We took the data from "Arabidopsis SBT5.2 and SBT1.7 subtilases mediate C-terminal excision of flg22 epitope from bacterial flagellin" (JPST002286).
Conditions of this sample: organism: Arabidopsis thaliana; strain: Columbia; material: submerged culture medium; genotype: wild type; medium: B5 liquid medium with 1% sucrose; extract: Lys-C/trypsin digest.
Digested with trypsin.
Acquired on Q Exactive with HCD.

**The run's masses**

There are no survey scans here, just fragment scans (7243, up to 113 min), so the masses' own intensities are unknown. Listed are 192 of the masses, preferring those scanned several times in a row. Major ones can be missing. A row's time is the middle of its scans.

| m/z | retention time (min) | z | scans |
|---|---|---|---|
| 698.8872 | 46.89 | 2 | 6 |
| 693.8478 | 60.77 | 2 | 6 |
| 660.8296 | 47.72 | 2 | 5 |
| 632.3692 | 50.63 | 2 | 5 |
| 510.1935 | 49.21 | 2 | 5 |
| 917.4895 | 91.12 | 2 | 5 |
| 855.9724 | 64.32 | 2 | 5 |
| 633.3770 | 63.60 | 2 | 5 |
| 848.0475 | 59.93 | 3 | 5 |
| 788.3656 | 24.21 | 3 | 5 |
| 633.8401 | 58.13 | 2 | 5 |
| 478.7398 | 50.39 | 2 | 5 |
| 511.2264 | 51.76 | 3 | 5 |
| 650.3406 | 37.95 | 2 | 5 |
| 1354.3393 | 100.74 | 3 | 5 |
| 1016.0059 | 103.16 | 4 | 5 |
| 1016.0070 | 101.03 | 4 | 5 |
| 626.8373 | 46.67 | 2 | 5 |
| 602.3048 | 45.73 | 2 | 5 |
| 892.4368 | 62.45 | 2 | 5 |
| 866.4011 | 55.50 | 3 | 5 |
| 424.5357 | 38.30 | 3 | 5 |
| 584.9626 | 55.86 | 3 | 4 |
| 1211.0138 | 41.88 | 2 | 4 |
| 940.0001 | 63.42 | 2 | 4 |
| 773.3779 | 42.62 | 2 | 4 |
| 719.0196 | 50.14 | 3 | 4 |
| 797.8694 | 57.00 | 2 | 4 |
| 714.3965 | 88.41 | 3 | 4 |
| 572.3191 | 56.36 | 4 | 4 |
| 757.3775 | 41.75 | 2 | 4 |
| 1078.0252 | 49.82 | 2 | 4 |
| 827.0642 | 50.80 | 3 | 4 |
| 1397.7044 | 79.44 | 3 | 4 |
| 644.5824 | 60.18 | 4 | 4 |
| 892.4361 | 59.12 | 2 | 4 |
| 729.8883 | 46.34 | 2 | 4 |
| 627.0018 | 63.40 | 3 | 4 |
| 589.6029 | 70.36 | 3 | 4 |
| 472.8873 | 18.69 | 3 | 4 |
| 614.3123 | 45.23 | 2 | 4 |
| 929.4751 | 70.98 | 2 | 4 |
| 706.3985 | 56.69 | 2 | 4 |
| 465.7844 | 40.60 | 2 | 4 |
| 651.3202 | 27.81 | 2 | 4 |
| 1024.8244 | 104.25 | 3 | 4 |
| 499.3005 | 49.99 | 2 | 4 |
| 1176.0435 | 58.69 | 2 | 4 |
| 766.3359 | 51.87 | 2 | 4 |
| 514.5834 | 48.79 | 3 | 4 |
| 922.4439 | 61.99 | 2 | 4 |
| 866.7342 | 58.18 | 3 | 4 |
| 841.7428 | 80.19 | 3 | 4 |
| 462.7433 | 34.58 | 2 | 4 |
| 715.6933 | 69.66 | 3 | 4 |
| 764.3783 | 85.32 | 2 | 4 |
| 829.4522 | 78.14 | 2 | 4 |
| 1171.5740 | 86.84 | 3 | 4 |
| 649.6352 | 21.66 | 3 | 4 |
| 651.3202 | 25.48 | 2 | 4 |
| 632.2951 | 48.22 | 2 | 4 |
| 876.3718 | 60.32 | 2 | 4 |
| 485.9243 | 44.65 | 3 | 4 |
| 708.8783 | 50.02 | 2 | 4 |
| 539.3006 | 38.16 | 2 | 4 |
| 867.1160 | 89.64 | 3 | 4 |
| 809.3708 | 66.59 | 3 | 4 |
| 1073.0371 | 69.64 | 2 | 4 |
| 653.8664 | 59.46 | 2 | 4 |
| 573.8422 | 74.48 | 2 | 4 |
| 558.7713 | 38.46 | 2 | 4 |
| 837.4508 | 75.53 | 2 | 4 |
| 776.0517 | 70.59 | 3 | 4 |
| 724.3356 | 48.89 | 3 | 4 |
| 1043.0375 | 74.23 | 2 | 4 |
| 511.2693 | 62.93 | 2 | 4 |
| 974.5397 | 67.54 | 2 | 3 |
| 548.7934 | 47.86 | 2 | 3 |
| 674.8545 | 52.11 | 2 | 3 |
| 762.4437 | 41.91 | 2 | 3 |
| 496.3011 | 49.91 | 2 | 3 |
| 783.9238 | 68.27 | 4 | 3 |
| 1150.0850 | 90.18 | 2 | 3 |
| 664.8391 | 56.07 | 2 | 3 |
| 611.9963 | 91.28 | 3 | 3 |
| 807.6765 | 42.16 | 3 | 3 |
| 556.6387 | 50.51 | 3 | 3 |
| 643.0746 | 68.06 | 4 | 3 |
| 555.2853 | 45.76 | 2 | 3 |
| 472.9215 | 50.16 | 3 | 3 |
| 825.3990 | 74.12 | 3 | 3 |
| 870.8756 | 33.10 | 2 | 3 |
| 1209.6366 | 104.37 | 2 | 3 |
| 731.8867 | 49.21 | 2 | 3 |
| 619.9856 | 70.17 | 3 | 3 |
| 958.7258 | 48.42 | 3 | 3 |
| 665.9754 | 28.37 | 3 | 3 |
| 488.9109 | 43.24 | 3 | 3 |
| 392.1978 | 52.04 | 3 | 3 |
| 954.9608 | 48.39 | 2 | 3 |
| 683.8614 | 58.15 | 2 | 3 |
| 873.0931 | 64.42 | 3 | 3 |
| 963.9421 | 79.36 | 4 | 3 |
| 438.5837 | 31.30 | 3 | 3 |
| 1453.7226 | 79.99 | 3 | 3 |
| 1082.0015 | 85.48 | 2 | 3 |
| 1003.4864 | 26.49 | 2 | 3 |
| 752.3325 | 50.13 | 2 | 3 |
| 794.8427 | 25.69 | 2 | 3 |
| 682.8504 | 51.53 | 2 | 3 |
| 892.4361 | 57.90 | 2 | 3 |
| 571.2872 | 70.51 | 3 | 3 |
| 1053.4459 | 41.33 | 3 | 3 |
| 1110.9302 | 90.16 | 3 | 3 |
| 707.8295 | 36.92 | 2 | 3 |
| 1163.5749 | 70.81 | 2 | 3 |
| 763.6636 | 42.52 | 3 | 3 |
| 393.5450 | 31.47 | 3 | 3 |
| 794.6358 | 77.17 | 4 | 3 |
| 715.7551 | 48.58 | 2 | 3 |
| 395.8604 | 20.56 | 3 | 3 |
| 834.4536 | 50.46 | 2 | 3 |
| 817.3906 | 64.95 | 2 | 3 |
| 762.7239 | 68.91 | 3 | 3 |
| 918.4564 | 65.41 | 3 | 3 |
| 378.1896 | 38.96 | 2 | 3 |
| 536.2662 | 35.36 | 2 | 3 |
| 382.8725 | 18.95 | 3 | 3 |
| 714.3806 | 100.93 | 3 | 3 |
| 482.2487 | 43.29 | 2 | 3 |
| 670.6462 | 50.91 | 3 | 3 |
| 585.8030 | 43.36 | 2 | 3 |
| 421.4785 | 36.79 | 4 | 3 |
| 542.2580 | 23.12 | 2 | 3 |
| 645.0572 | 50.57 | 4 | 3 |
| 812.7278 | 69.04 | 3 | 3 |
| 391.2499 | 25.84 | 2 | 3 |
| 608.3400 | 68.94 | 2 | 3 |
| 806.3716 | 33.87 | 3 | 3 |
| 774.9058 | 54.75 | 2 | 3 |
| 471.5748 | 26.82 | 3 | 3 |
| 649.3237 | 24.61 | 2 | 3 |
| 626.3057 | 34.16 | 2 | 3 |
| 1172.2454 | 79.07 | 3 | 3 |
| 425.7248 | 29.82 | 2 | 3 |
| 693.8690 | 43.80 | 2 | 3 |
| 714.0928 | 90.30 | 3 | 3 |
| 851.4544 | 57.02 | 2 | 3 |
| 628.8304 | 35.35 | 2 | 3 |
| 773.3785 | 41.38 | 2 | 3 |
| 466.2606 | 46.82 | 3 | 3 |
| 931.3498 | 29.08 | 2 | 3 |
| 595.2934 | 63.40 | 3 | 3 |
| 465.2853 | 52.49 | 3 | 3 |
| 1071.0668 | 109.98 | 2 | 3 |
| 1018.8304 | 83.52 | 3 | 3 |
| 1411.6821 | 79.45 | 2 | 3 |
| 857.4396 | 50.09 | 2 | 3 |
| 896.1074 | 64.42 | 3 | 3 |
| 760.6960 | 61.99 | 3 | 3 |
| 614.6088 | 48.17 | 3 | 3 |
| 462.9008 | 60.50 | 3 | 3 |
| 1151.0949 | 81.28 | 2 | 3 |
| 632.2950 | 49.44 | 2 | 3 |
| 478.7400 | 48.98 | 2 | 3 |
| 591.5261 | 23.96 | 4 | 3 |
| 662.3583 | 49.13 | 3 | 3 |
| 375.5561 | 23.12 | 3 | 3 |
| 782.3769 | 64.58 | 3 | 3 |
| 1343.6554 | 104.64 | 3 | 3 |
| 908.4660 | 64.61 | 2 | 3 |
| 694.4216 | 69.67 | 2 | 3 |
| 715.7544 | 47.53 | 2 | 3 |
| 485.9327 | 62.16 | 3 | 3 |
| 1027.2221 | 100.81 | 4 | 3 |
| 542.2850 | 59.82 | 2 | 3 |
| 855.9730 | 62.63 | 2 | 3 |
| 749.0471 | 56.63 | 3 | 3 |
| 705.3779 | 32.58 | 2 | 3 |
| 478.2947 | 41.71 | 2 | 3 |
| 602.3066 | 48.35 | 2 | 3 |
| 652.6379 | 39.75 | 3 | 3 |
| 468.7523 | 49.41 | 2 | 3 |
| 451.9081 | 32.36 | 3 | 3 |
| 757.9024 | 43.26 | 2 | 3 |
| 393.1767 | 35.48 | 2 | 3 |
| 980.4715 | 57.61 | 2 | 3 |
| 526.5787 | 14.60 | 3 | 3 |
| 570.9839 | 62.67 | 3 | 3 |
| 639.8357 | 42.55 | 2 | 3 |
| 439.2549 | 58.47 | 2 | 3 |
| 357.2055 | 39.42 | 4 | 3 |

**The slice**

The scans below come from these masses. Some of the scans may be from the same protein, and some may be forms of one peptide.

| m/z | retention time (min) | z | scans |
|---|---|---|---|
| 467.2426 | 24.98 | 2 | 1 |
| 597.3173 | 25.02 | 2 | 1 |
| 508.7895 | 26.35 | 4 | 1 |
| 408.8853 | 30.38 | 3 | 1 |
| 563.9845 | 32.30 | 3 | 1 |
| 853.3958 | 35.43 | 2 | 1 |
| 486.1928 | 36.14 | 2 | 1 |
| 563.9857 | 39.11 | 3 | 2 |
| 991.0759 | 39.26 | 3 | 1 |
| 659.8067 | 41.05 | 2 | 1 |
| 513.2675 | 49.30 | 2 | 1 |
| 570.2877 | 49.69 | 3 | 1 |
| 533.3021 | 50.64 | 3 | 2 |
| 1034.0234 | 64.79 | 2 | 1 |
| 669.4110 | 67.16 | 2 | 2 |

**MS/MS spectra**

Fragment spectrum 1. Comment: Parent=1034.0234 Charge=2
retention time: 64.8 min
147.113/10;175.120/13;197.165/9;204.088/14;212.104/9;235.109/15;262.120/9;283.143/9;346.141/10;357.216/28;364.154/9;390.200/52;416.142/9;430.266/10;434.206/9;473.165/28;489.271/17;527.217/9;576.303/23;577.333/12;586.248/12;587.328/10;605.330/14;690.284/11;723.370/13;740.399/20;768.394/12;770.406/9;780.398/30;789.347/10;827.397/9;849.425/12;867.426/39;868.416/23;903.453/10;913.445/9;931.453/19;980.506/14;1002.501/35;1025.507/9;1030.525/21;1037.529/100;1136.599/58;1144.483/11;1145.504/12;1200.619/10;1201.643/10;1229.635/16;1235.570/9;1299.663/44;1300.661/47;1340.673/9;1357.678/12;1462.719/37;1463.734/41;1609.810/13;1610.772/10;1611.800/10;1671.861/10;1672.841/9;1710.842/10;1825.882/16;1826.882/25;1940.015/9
Proposed sequence: KIDTFYYVGLSGFSVGGEK (firm)
Fragment matches:
- y11, 1037.529
- y12, 1136.599
- y4, 390.200
- y13 M+1, 1300.661
- y13, 1299.663
- y14 M+1, 1463.734
- y9, 867.426
- y14, 1462.719
- y8, 780.398
- b3, 357.216
- y17 M+1, 1826.882
- y6, 576.303
- b8, 1030.525
- a6, 740.399
- b7, 931.453
- y5, 489.271
- y17, 1825.882
- FS internal, 235.109
- b5, 605.330
- y10, 980.506
- y7, 723.370
- y15, 1609.810
- a5, 577.333
- y9-H2O, 849.425
- b6, 768.394
- y16, 1710.842
- DTF-H2O internal, 346.141
- b10, 1200.619
- b5-H2O, 587.328
- y1, 147.113
- DTF internal, 364.154
- y17^2, 913.445
- DTFY internal, 527.217
- prec-NH3^2, 1025.507

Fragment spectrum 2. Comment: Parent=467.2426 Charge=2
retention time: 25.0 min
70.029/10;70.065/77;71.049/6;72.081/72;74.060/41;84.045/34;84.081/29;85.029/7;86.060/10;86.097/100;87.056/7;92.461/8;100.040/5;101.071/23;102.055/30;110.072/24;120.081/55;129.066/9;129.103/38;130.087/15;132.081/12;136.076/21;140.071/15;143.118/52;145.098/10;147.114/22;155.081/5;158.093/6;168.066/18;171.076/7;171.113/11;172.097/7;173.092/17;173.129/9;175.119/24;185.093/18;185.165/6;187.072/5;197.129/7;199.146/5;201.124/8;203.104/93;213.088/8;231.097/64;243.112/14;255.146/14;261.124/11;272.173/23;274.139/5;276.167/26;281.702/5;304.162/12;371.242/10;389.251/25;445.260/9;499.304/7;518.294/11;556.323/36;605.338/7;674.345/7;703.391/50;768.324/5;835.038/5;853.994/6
Proposed sequence: TEFGQVPR (firm)
Fragment matches:
- a2, 203.104
- imm(P), 70.065
- imm(V), 72.081
- b2, 231.097
- imm(F), 120.081
- y6, 703.391
- a1, 74.060
- y5, 556.323
- imm(E-H2O), 84.045
- imm(E), 102.055
- y1, 175.119
- imm(Q), 101.071
- y2, 272.173
- y2-NH3, 255.146
- y3, 371.242
- b2-H2O, 213.088
- y4, 499.304
- VP internal, 197.129
- y1-NH3, 158.093

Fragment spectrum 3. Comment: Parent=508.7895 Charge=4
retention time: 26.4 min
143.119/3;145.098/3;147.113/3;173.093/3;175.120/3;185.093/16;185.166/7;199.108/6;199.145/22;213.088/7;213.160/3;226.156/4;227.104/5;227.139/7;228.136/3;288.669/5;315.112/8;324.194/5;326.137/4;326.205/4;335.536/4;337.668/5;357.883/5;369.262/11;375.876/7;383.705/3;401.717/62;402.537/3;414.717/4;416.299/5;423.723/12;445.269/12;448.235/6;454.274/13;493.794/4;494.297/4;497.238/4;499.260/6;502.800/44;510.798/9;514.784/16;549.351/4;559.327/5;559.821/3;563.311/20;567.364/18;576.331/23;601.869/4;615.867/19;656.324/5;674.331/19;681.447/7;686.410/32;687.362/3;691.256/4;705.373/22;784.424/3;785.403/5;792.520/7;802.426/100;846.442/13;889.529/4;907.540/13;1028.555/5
Proposed sequence: VIRPTPKDPP[Oxidation]IPEC[Carbamidomethyl]LRK (good)
Fragment matches:
- y6, 802.426
- y6^2, 401.717
- b9^2, 502.800
- y4, 576.331
- y5, 705.373
- P[Oxidation]I-CO internal, 199.145
- y9^2, 563.311
- b11^2, 615.867
- b5, 567.364
- y8^2, 514.784
- DP-CO internal, 185.093
- b8, 907.540
- b8^2, 454.274
- b8-H2O^2, 445.269
- b3, 369.262
- y9^3, 375.876
- P[Oxidation]I internal, 227.139
- b7, 792.520
- DP internal, 213.088
- a2, 185.166
- PT internal, 199.108
- PP[Oxidation]I internal, 324.194
- b10^2, 559.327
- PE internal, 227.104
- y6-NH3, 785.403
- y3, 416.299
- PEC[Carbamidomethyl]LR internal, 656.324
- y8, 1028.555
- y4^2, 288.669
- b9-H2O^2 M+1, 494.297
- b8-H2O, 889.529
- DPP[Oxidation] internal, 326.137
- b9-H2O^2, 493.794
- PK internal, 226.156
- b9^3, 335.536
- b5-H2O, 549.351
- y5-H2O, 687.362
- b2, 213.160
- y1, 147.113
- y6-H2O, 784.424

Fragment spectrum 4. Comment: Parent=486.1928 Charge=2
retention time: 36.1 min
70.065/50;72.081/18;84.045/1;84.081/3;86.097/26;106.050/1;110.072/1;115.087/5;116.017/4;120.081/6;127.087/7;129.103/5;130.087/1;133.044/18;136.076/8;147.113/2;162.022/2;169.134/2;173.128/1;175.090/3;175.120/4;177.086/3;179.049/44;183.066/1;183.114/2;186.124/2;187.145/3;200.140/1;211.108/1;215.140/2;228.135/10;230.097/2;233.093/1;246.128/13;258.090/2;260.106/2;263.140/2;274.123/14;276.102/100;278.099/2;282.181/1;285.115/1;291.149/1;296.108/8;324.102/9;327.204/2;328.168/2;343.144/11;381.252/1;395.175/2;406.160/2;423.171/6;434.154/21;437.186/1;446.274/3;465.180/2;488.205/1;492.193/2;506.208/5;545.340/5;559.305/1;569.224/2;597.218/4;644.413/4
Proposed sequence: C[Carbamidomethyl]IC[Carbamidomethyl]YVPC[Carbamidomethyl] (good)
Fragment matches:
- y2, 276.102
- imm(P), 70.065
- y1, 179.049
- imm(L/I), 86.097
- b3, 434.154
- a1, 133.044
- imm(V), 72.081
- b2, 274.123
- a2, 246.128
- C[Carbamidomethyl]Y internal, 324.102
- C[Carbamidomethyl]Y-CO internal, 296.108
- imm(Y), 136.076
- C[Carbamidomethyl]YV internal, 423.171
- b4, 597.218
- a4, 569.224
- a3, 406.160
- y2-H2O, 258.090
- YV internal, 263.140
- IC[Carbamidomethyl]Y internal, 437.186

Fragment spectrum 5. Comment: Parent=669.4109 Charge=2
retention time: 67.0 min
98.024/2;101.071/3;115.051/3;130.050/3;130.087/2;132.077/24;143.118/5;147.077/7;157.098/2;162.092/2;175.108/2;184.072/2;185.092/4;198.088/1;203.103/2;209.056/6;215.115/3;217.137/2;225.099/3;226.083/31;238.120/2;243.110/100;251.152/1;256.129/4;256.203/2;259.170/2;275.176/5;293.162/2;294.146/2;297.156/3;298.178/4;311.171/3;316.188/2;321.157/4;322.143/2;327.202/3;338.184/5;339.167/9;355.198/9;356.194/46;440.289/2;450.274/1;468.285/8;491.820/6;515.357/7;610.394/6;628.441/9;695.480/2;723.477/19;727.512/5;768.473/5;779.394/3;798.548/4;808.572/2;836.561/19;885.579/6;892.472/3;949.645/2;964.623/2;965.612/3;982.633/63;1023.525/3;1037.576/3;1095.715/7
Proposed sequence: QNITINIALIPK (tentative)
Fragment matches:
- b2, 243.110
- y9, 982.633
- b3, 356.194
- b2-NH3, 226.083
- b3-NH3, 339.167
- y10, 1095.715
- y9^2, 491.820
- b3-H2O, 338.184
- a2, 215.115
- b2-H2O, 225.099
- y9-NH3, 965.612
- a1, 101.071
- y9-H2O, 964.623
- y1-NH3, 130.087

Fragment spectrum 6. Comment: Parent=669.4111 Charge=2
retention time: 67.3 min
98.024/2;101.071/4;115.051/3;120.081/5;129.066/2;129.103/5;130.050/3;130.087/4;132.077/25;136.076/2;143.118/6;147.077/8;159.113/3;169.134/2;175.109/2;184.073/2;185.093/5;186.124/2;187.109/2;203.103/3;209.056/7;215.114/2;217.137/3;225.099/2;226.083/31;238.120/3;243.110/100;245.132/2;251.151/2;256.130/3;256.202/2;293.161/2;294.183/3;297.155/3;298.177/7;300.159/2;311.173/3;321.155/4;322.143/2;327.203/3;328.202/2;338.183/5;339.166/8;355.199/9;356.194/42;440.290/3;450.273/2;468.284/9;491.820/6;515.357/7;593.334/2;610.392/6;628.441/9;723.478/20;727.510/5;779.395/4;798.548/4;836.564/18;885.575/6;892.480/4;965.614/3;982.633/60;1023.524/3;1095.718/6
Proposed sequence: QNITINIALIPK (tentative)
Fragment matches:
- b2, 243.110
- y9, 982.633
- b3, 356.194
- b2-NH3, 226.083
- b3-NH3, 339.166
- y10, 1095.718
- y9^2, 491.820
- y1-H2O, 129.103
- b3-H2O, 338.183
- y1-NH3, 130.087
- a1, 101.071
- y9-NH3, 965.614
- a2, 215.114
- b2-H2O, 225.099
- a3, 328.202

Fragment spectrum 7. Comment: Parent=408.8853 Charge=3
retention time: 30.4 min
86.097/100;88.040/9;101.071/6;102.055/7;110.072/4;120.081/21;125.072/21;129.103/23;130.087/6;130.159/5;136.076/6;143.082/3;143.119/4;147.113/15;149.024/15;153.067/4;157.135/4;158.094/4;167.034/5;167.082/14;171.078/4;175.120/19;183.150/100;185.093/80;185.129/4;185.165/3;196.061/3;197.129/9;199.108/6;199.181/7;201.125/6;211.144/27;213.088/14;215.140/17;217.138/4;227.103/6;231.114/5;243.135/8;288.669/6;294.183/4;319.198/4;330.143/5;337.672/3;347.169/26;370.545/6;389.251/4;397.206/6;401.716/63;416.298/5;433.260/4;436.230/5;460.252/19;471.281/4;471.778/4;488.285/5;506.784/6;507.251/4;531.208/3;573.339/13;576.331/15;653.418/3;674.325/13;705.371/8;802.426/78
Relative to scan 3, the neutral mass is about 807.49 Da lighter. Recurring here: that scan's y1, y3, y4, y4^2, y5, y6 and y6^2.
Proposed sequence: DPPIPEC[Carbamidomethyl]LRK (firm)
Fragment matches:
- imm(L/I), 86.097
- PI-CO internal, 183.150
- a2, 185.093
- y6, 802.426
- y6^2, 401.716
- PI internal, 211.144
- y1-H2O, 129.103
- y1, 147.113
- y4, 576.331
- b2, 213.088
- a1, 88.040
- y5, 705.371
- imm(E), 102.055
- y1-NH3, 130.087
- y9^3, 370.545
- PE internal, 227.103
- y4^2, 288.669
- PE-CO internal, 199.108
- y8^2, 506.784
- y3, 416.298

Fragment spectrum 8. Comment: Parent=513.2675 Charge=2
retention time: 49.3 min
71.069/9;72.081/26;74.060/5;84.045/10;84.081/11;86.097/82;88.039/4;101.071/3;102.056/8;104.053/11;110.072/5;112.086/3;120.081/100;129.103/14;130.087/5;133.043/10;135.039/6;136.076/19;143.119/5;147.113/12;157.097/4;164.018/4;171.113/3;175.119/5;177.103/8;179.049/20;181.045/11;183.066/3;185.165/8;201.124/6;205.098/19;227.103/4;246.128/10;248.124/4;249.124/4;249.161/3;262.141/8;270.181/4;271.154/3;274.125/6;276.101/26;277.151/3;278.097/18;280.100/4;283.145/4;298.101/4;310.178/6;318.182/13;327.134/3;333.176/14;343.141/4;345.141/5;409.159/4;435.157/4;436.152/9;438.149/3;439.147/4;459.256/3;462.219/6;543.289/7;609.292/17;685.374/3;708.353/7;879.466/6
Proposed sequence: FGLVFEADK (firm)
Fragment matches:
- imm(F), 120.081
- imm(L/I), 86.097
- imm(V), 72.081
- b2, 205.098
- y5, 609.292
- y3, 333.176
- y1-H2O, 129.103
- b3, 318.182
- y1, 147.113
- imm(K-NH3), 84.081
- imm(E-H2O), 84.045
- imm(E), 102.056
- a2, 177.103
- y2, 262.141
- y6, 708.353
- y4, 462.219
- GL-CO internal, 143.119
- y1-NH3, 130.087
- GLV internal, 270.181
- imm(D), 88.039
- GL internal, 171.113

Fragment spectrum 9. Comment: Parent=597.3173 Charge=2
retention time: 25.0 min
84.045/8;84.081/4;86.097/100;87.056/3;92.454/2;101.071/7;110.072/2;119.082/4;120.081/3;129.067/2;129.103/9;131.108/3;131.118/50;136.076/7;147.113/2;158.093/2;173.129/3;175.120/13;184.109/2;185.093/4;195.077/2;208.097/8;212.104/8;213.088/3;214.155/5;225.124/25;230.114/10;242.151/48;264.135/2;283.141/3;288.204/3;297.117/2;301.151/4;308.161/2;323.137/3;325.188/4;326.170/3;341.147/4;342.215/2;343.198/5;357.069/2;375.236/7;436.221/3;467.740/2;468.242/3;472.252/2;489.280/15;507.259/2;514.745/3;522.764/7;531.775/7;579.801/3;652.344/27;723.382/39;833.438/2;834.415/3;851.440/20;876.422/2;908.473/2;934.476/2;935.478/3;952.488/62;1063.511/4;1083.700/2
Proposed sequence: LQTQAYNSLR (firm)
Fragment matches:
- imm(L/I), 86.097
- y8, 952.488
- b2, 242.151
- y6, 723.382
- y5, 652.344
- b2-NH3, 225.124
- y7, 851.440
- y4, 489.280
- y1, 175.120
- QT internal, 230.114
- imm(Q-NH3), 84.045
- QT-H2O internal, 212.104
- y9-H2O^2, 531.775
- imm(Y), 136.076
- imm(Q), 101.071
- y3, 375.236
- a2, 214.155
- b3, 343.198
- TQA internal, 301.151
- y9-NH3, 1063.511
- b3-H2O, 325.188
- y2, 288.204
- b3-NH3, 326.170
- y7-NH3, 834.415
- imm(N), 87.056
- y8-H2O M+1, 935.478
- TQA-H2O internal, 283.141
- y8-H2O, 934.476
- y4-NH3, 472.252
- y7-H2O, 833.438
- y8-H2O^2, 467.740
- y1-NH3, 158.093

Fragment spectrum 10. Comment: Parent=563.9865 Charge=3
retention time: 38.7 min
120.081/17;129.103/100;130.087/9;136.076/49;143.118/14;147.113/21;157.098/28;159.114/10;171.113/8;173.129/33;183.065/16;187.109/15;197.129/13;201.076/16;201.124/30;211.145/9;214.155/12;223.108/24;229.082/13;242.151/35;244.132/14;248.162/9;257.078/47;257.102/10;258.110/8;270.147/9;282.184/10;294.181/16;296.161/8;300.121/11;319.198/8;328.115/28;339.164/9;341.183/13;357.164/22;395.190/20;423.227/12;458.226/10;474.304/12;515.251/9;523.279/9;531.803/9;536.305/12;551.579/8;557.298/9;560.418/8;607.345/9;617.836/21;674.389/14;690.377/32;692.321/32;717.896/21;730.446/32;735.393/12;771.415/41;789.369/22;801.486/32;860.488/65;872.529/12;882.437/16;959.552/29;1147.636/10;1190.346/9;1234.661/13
Proposed sequence: GVVSLSSTVAVTDAQKK (firm)
Fragment matches:
- a2, 129.103
- y8, 860.488
- y6, 690.377
- y9, 959.552
- b2, 157.098
- y14^2, 717.896
- y1, 147.113
- y12^2, 617.836
- y13^2, 674.389
- y12, 1234.661
- y4, 474.304
- y11, 1147.636
- y1-NH3, 130.087

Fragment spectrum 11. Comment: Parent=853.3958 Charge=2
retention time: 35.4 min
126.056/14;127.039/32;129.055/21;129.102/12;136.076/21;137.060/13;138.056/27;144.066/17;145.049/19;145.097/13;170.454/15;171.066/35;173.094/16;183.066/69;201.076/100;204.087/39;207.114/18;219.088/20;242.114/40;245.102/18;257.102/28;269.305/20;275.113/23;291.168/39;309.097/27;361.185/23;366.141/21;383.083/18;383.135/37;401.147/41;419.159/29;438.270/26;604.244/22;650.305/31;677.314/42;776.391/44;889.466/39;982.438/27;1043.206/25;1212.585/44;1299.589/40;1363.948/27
Proposed sequence: ATSFSYC[Carbamidomethyl]LVDRDSGK (firm)
Fragment matches:
- y7, 776.391
- y10, 1212.585
- y6, 677.314
- b3-H2O, 242.114
- y11, 1299.589
- y8, 889.466
- y3, 291.168
- y11^2, 650.305
- imm(Y), 136.076
- b2, 173.094
- a2, 145.097
- y1-H2O, 129.102

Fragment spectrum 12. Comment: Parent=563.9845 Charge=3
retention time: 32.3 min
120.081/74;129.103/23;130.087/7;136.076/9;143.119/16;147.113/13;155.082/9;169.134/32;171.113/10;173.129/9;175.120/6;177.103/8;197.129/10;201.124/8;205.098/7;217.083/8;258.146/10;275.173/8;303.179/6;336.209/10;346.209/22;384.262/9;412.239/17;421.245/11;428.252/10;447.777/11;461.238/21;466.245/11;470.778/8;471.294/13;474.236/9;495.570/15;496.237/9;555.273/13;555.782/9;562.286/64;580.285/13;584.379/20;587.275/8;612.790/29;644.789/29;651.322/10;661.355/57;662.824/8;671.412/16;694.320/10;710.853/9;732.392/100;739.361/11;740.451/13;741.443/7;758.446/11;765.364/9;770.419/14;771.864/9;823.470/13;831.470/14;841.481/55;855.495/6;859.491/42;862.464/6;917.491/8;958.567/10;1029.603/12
Proposed sequence: KGVVSLSSTVAVTDAQK (firm)
Fragment matches:
- y7, 732.392
- y5, 562.286
- y6, 661.355
- b9-H2O, 841.481
- b9, 859.491
- y1-H2O, 129.103
- y3, 346.209
- y4, 461.238
- b6, 584.379
- VA-CO internal, 143.119
- b7, 671.412
- b5, 471.294
- y1, 147.113
- b11, 1029.603
- b8, 758.446
- b9-H2O^2, 421.245
- VA internal, 171.113
- b7^2, 336.209
- b10, 958.567
- y2-NH3, 258.146
- b4, 384.262
- SL-CO internal, 173.129
- y2, 275.173
- TD internal, 217.083
- b10-H2O^2, 470.778
- SL internal, 201.124
- y1-NH3, 130.087

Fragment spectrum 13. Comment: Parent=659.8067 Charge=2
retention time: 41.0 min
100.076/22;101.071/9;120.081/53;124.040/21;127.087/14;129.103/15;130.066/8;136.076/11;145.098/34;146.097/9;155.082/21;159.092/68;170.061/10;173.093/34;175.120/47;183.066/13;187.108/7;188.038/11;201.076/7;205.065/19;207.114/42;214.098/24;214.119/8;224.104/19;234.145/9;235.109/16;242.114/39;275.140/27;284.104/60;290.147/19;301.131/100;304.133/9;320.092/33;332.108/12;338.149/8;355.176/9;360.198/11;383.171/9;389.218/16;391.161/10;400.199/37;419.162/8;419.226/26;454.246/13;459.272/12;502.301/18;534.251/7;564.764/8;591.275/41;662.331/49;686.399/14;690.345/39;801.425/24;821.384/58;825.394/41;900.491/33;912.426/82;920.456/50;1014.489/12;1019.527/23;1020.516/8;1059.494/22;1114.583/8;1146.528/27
Against scan 11, this peptide measures about 387.18 Da lighter. Recurring here: that scan's b2. Moved by the same mass: scan 11's y7 to 389.218 (y3 here), y8 to 502.301 (y4 here), y10 to 825.394 (y6 here), y11 to 912.426 (y7 here).
Proposed sequence: ATSFSYC[Carbamidomethyl]LVDR (firm)
Fragment matches:
- y7, 912.426
- imm(F), 120.081
- y5, 662.331
- y1, 175.120
- y6, 825.394
- b3-H2O, 242.114
- a2, 145.098
- b2, 173.093
- y9, 1146.528
- y8, 1059.494
- b2-H2O, 155.082
- y2, 290.147
- y4, 502.301
- y3, 389.218
- imm(Y), 136.076
- y9-H2O^2, 564.764
Another precursor seems to contribute: WNVVMVGDGQSK (2+, m/z 660.32): y2 234.145, b2 301.131, b3 400.199, y4 419.226, y5 534.251, y6 591.275, y7 690.345, y8 821.384, y9 920.456, y10 1019.527

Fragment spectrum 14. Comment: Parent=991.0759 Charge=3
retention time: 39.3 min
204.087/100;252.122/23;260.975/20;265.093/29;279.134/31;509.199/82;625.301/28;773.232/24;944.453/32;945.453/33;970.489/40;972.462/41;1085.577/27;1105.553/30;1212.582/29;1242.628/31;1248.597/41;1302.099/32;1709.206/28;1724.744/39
Proposed sequence: no peptide assigned

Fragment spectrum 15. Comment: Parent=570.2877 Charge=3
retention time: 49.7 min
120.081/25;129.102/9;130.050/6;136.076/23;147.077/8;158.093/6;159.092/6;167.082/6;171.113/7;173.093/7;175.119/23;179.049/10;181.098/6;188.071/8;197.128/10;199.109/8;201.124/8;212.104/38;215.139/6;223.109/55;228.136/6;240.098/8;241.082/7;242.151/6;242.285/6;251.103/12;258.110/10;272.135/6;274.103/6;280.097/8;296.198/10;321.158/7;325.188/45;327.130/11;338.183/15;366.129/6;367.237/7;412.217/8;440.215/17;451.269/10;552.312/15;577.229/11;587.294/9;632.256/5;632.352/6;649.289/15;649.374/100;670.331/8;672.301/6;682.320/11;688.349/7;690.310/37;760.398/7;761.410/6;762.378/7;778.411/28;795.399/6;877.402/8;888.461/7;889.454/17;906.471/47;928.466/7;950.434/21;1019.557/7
Proposed sequence: SYDPNLIQEPTIYR (firm)
Fragment matches:
- y5, 649.374
- a2, 223.109
- y7, 906.471
- y5^2, 325.188
- PN internal, 212.104
- b6, 690.310
- y6, 778.411
- y1, 175.119
- imm(Y), 136.076
- DPNL internal, 440.215
- y4, 552.312
- y2, 338.183
- b2, 251.103
- DPN internal, 327.130
- b5, 577.229
- QE internal, 258.110
- y3, 451.269
- TI-H2O internal, 197.128
- PT internal, 199.109
- QE-H2O internal, 240.098
- PT-CO internal, 171.113
- y7-H2O, 888.461
- y8, 1019.557
- y6-H2O, 760.398
- y2-NH3, 321.158
- b6-H2O, 672.301
- b3, 366.129
- IQ internal, 242.151
- TI internal, 215.139
- y1-NH3, 158.093
- NL internal, 228.136
- PT-H2O internal, 181.098

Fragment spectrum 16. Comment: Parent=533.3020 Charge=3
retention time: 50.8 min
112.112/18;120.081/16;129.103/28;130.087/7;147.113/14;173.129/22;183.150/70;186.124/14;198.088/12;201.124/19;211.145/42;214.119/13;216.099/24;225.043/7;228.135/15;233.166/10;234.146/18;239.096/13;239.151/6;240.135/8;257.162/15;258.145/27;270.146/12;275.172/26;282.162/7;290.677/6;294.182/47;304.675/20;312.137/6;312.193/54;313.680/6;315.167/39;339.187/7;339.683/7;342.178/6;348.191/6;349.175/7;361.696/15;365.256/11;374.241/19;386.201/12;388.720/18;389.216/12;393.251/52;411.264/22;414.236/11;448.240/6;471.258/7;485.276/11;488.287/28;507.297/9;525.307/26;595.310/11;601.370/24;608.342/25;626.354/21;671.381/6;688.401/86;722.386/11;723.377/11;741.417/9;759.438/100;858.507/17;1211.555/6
Proposed sequence: LNRLENLLEEINK (good)
Fragment matches:
- y1-H2O, 129.103
- b5-H2O, 608.342
- b5, 626.354
- b5-H2O^2, 304.675
- y3, 374.241
- y7, 858.507
- b6-H2O^2, 361.696
- b2, 228.135
- y1, 147.113
- b6-H2O, 722.386
- b6-NH3, 723.377
- y4-H2O, 485.276
- y1-NH3, 130.087
- b5^2, 313.680
Another precursor seems to contribute: LFKPFDEQFVDSK (3+, m/z 533.94): y2 234.146, y3 349.175, y4 448.240, y5 595.310, y10 1211.555

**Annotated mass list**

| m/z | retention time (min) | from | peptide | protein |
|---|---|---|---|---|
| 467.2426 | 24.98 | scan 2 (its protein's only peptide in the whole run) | TEFGQVPR | At3g26720 (rests on one peptide) |
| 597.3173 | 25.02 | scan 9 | LQTQAYNSLR | ASPG1 |
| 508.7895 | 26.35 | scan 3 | VIRPTPKDPP[Oxidation]IPEC[Carbamidomethyl]LRK | At2g25510/F13B15.17 (Q9SKJ8) |
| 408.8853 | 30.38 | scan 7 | DPPIPEC[Carbamidomethyl]LRK | At2g25510/F13B15.17 (Q9SKJ8) |
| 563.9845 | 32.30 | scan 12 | KGVVSLSSTVAVTDAQK | BON domain-containing protein (Q87WQ9) |
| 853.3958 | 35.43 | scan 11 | ATSFSYC[Carbamidomethyl]LVDRDSGK | ASPG1 |
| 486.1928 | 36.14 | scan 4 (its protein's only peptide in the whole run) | C[Carbamidomethyl]IC[Carbamidomethyl]YVPC[Carbamidomethyl] | PDF1.2B (or a close relative) (rests on one peptide) |
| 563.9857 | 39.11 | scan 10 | GVVSLSSTVAVTDAQKK | BON domain-containing protein (Q87WQ9) |
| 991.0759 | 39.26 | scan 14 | unlabelled | - |
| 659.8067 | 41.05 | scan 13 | ATSFSYC[Carbamidomethyl]LVDR | ASPG1 |
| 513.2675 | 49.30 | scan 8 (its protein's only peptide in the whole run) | FGLVFEADK | hypothetical protein (A0A7G2FEH7) (rests on one peptide) |
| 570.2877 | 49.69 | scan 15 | SYDPNLIQEPTIYR | CYN |
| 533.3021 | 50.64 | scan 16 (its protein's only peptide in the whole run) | LNRLENLLEEINK | Phosphatidylinositol/phosphatidylcholine transfer protein SFH13 isoform X1 (A0A1U7Y391) (rests on one peptide) |
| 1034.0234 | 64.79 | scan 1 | KIDTFYYVGLSGFSVGGEK | ASPG1 |
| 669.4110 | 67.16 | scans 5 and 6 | QNITINIALIPK (only a guess) | - |

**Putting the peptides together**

- Scans 1, 9, 11 and 13: 4 peptides of Protein ASPARTIC PROTEASE IN GUARD CELL 1 (ASPG1, Q9LS40, Arabidopsis thaliana). These scans cover residues 301-315, 340-358 and 387-396 of its 500 residues.
- Scans 3 and 7: 2 peptides of At2g25510/F13B15.17 (Q9SKJ8, Arabidopsis thaliana). These scans cover residues 54-70 of its 95 residues.
- Scans 10 and 12: 2 peptides of BON domain-containing protein (PSPTO_4484, Q87WQ9, Pseudomonas syringae). These scans cover residues 77-94 of its 117 residues.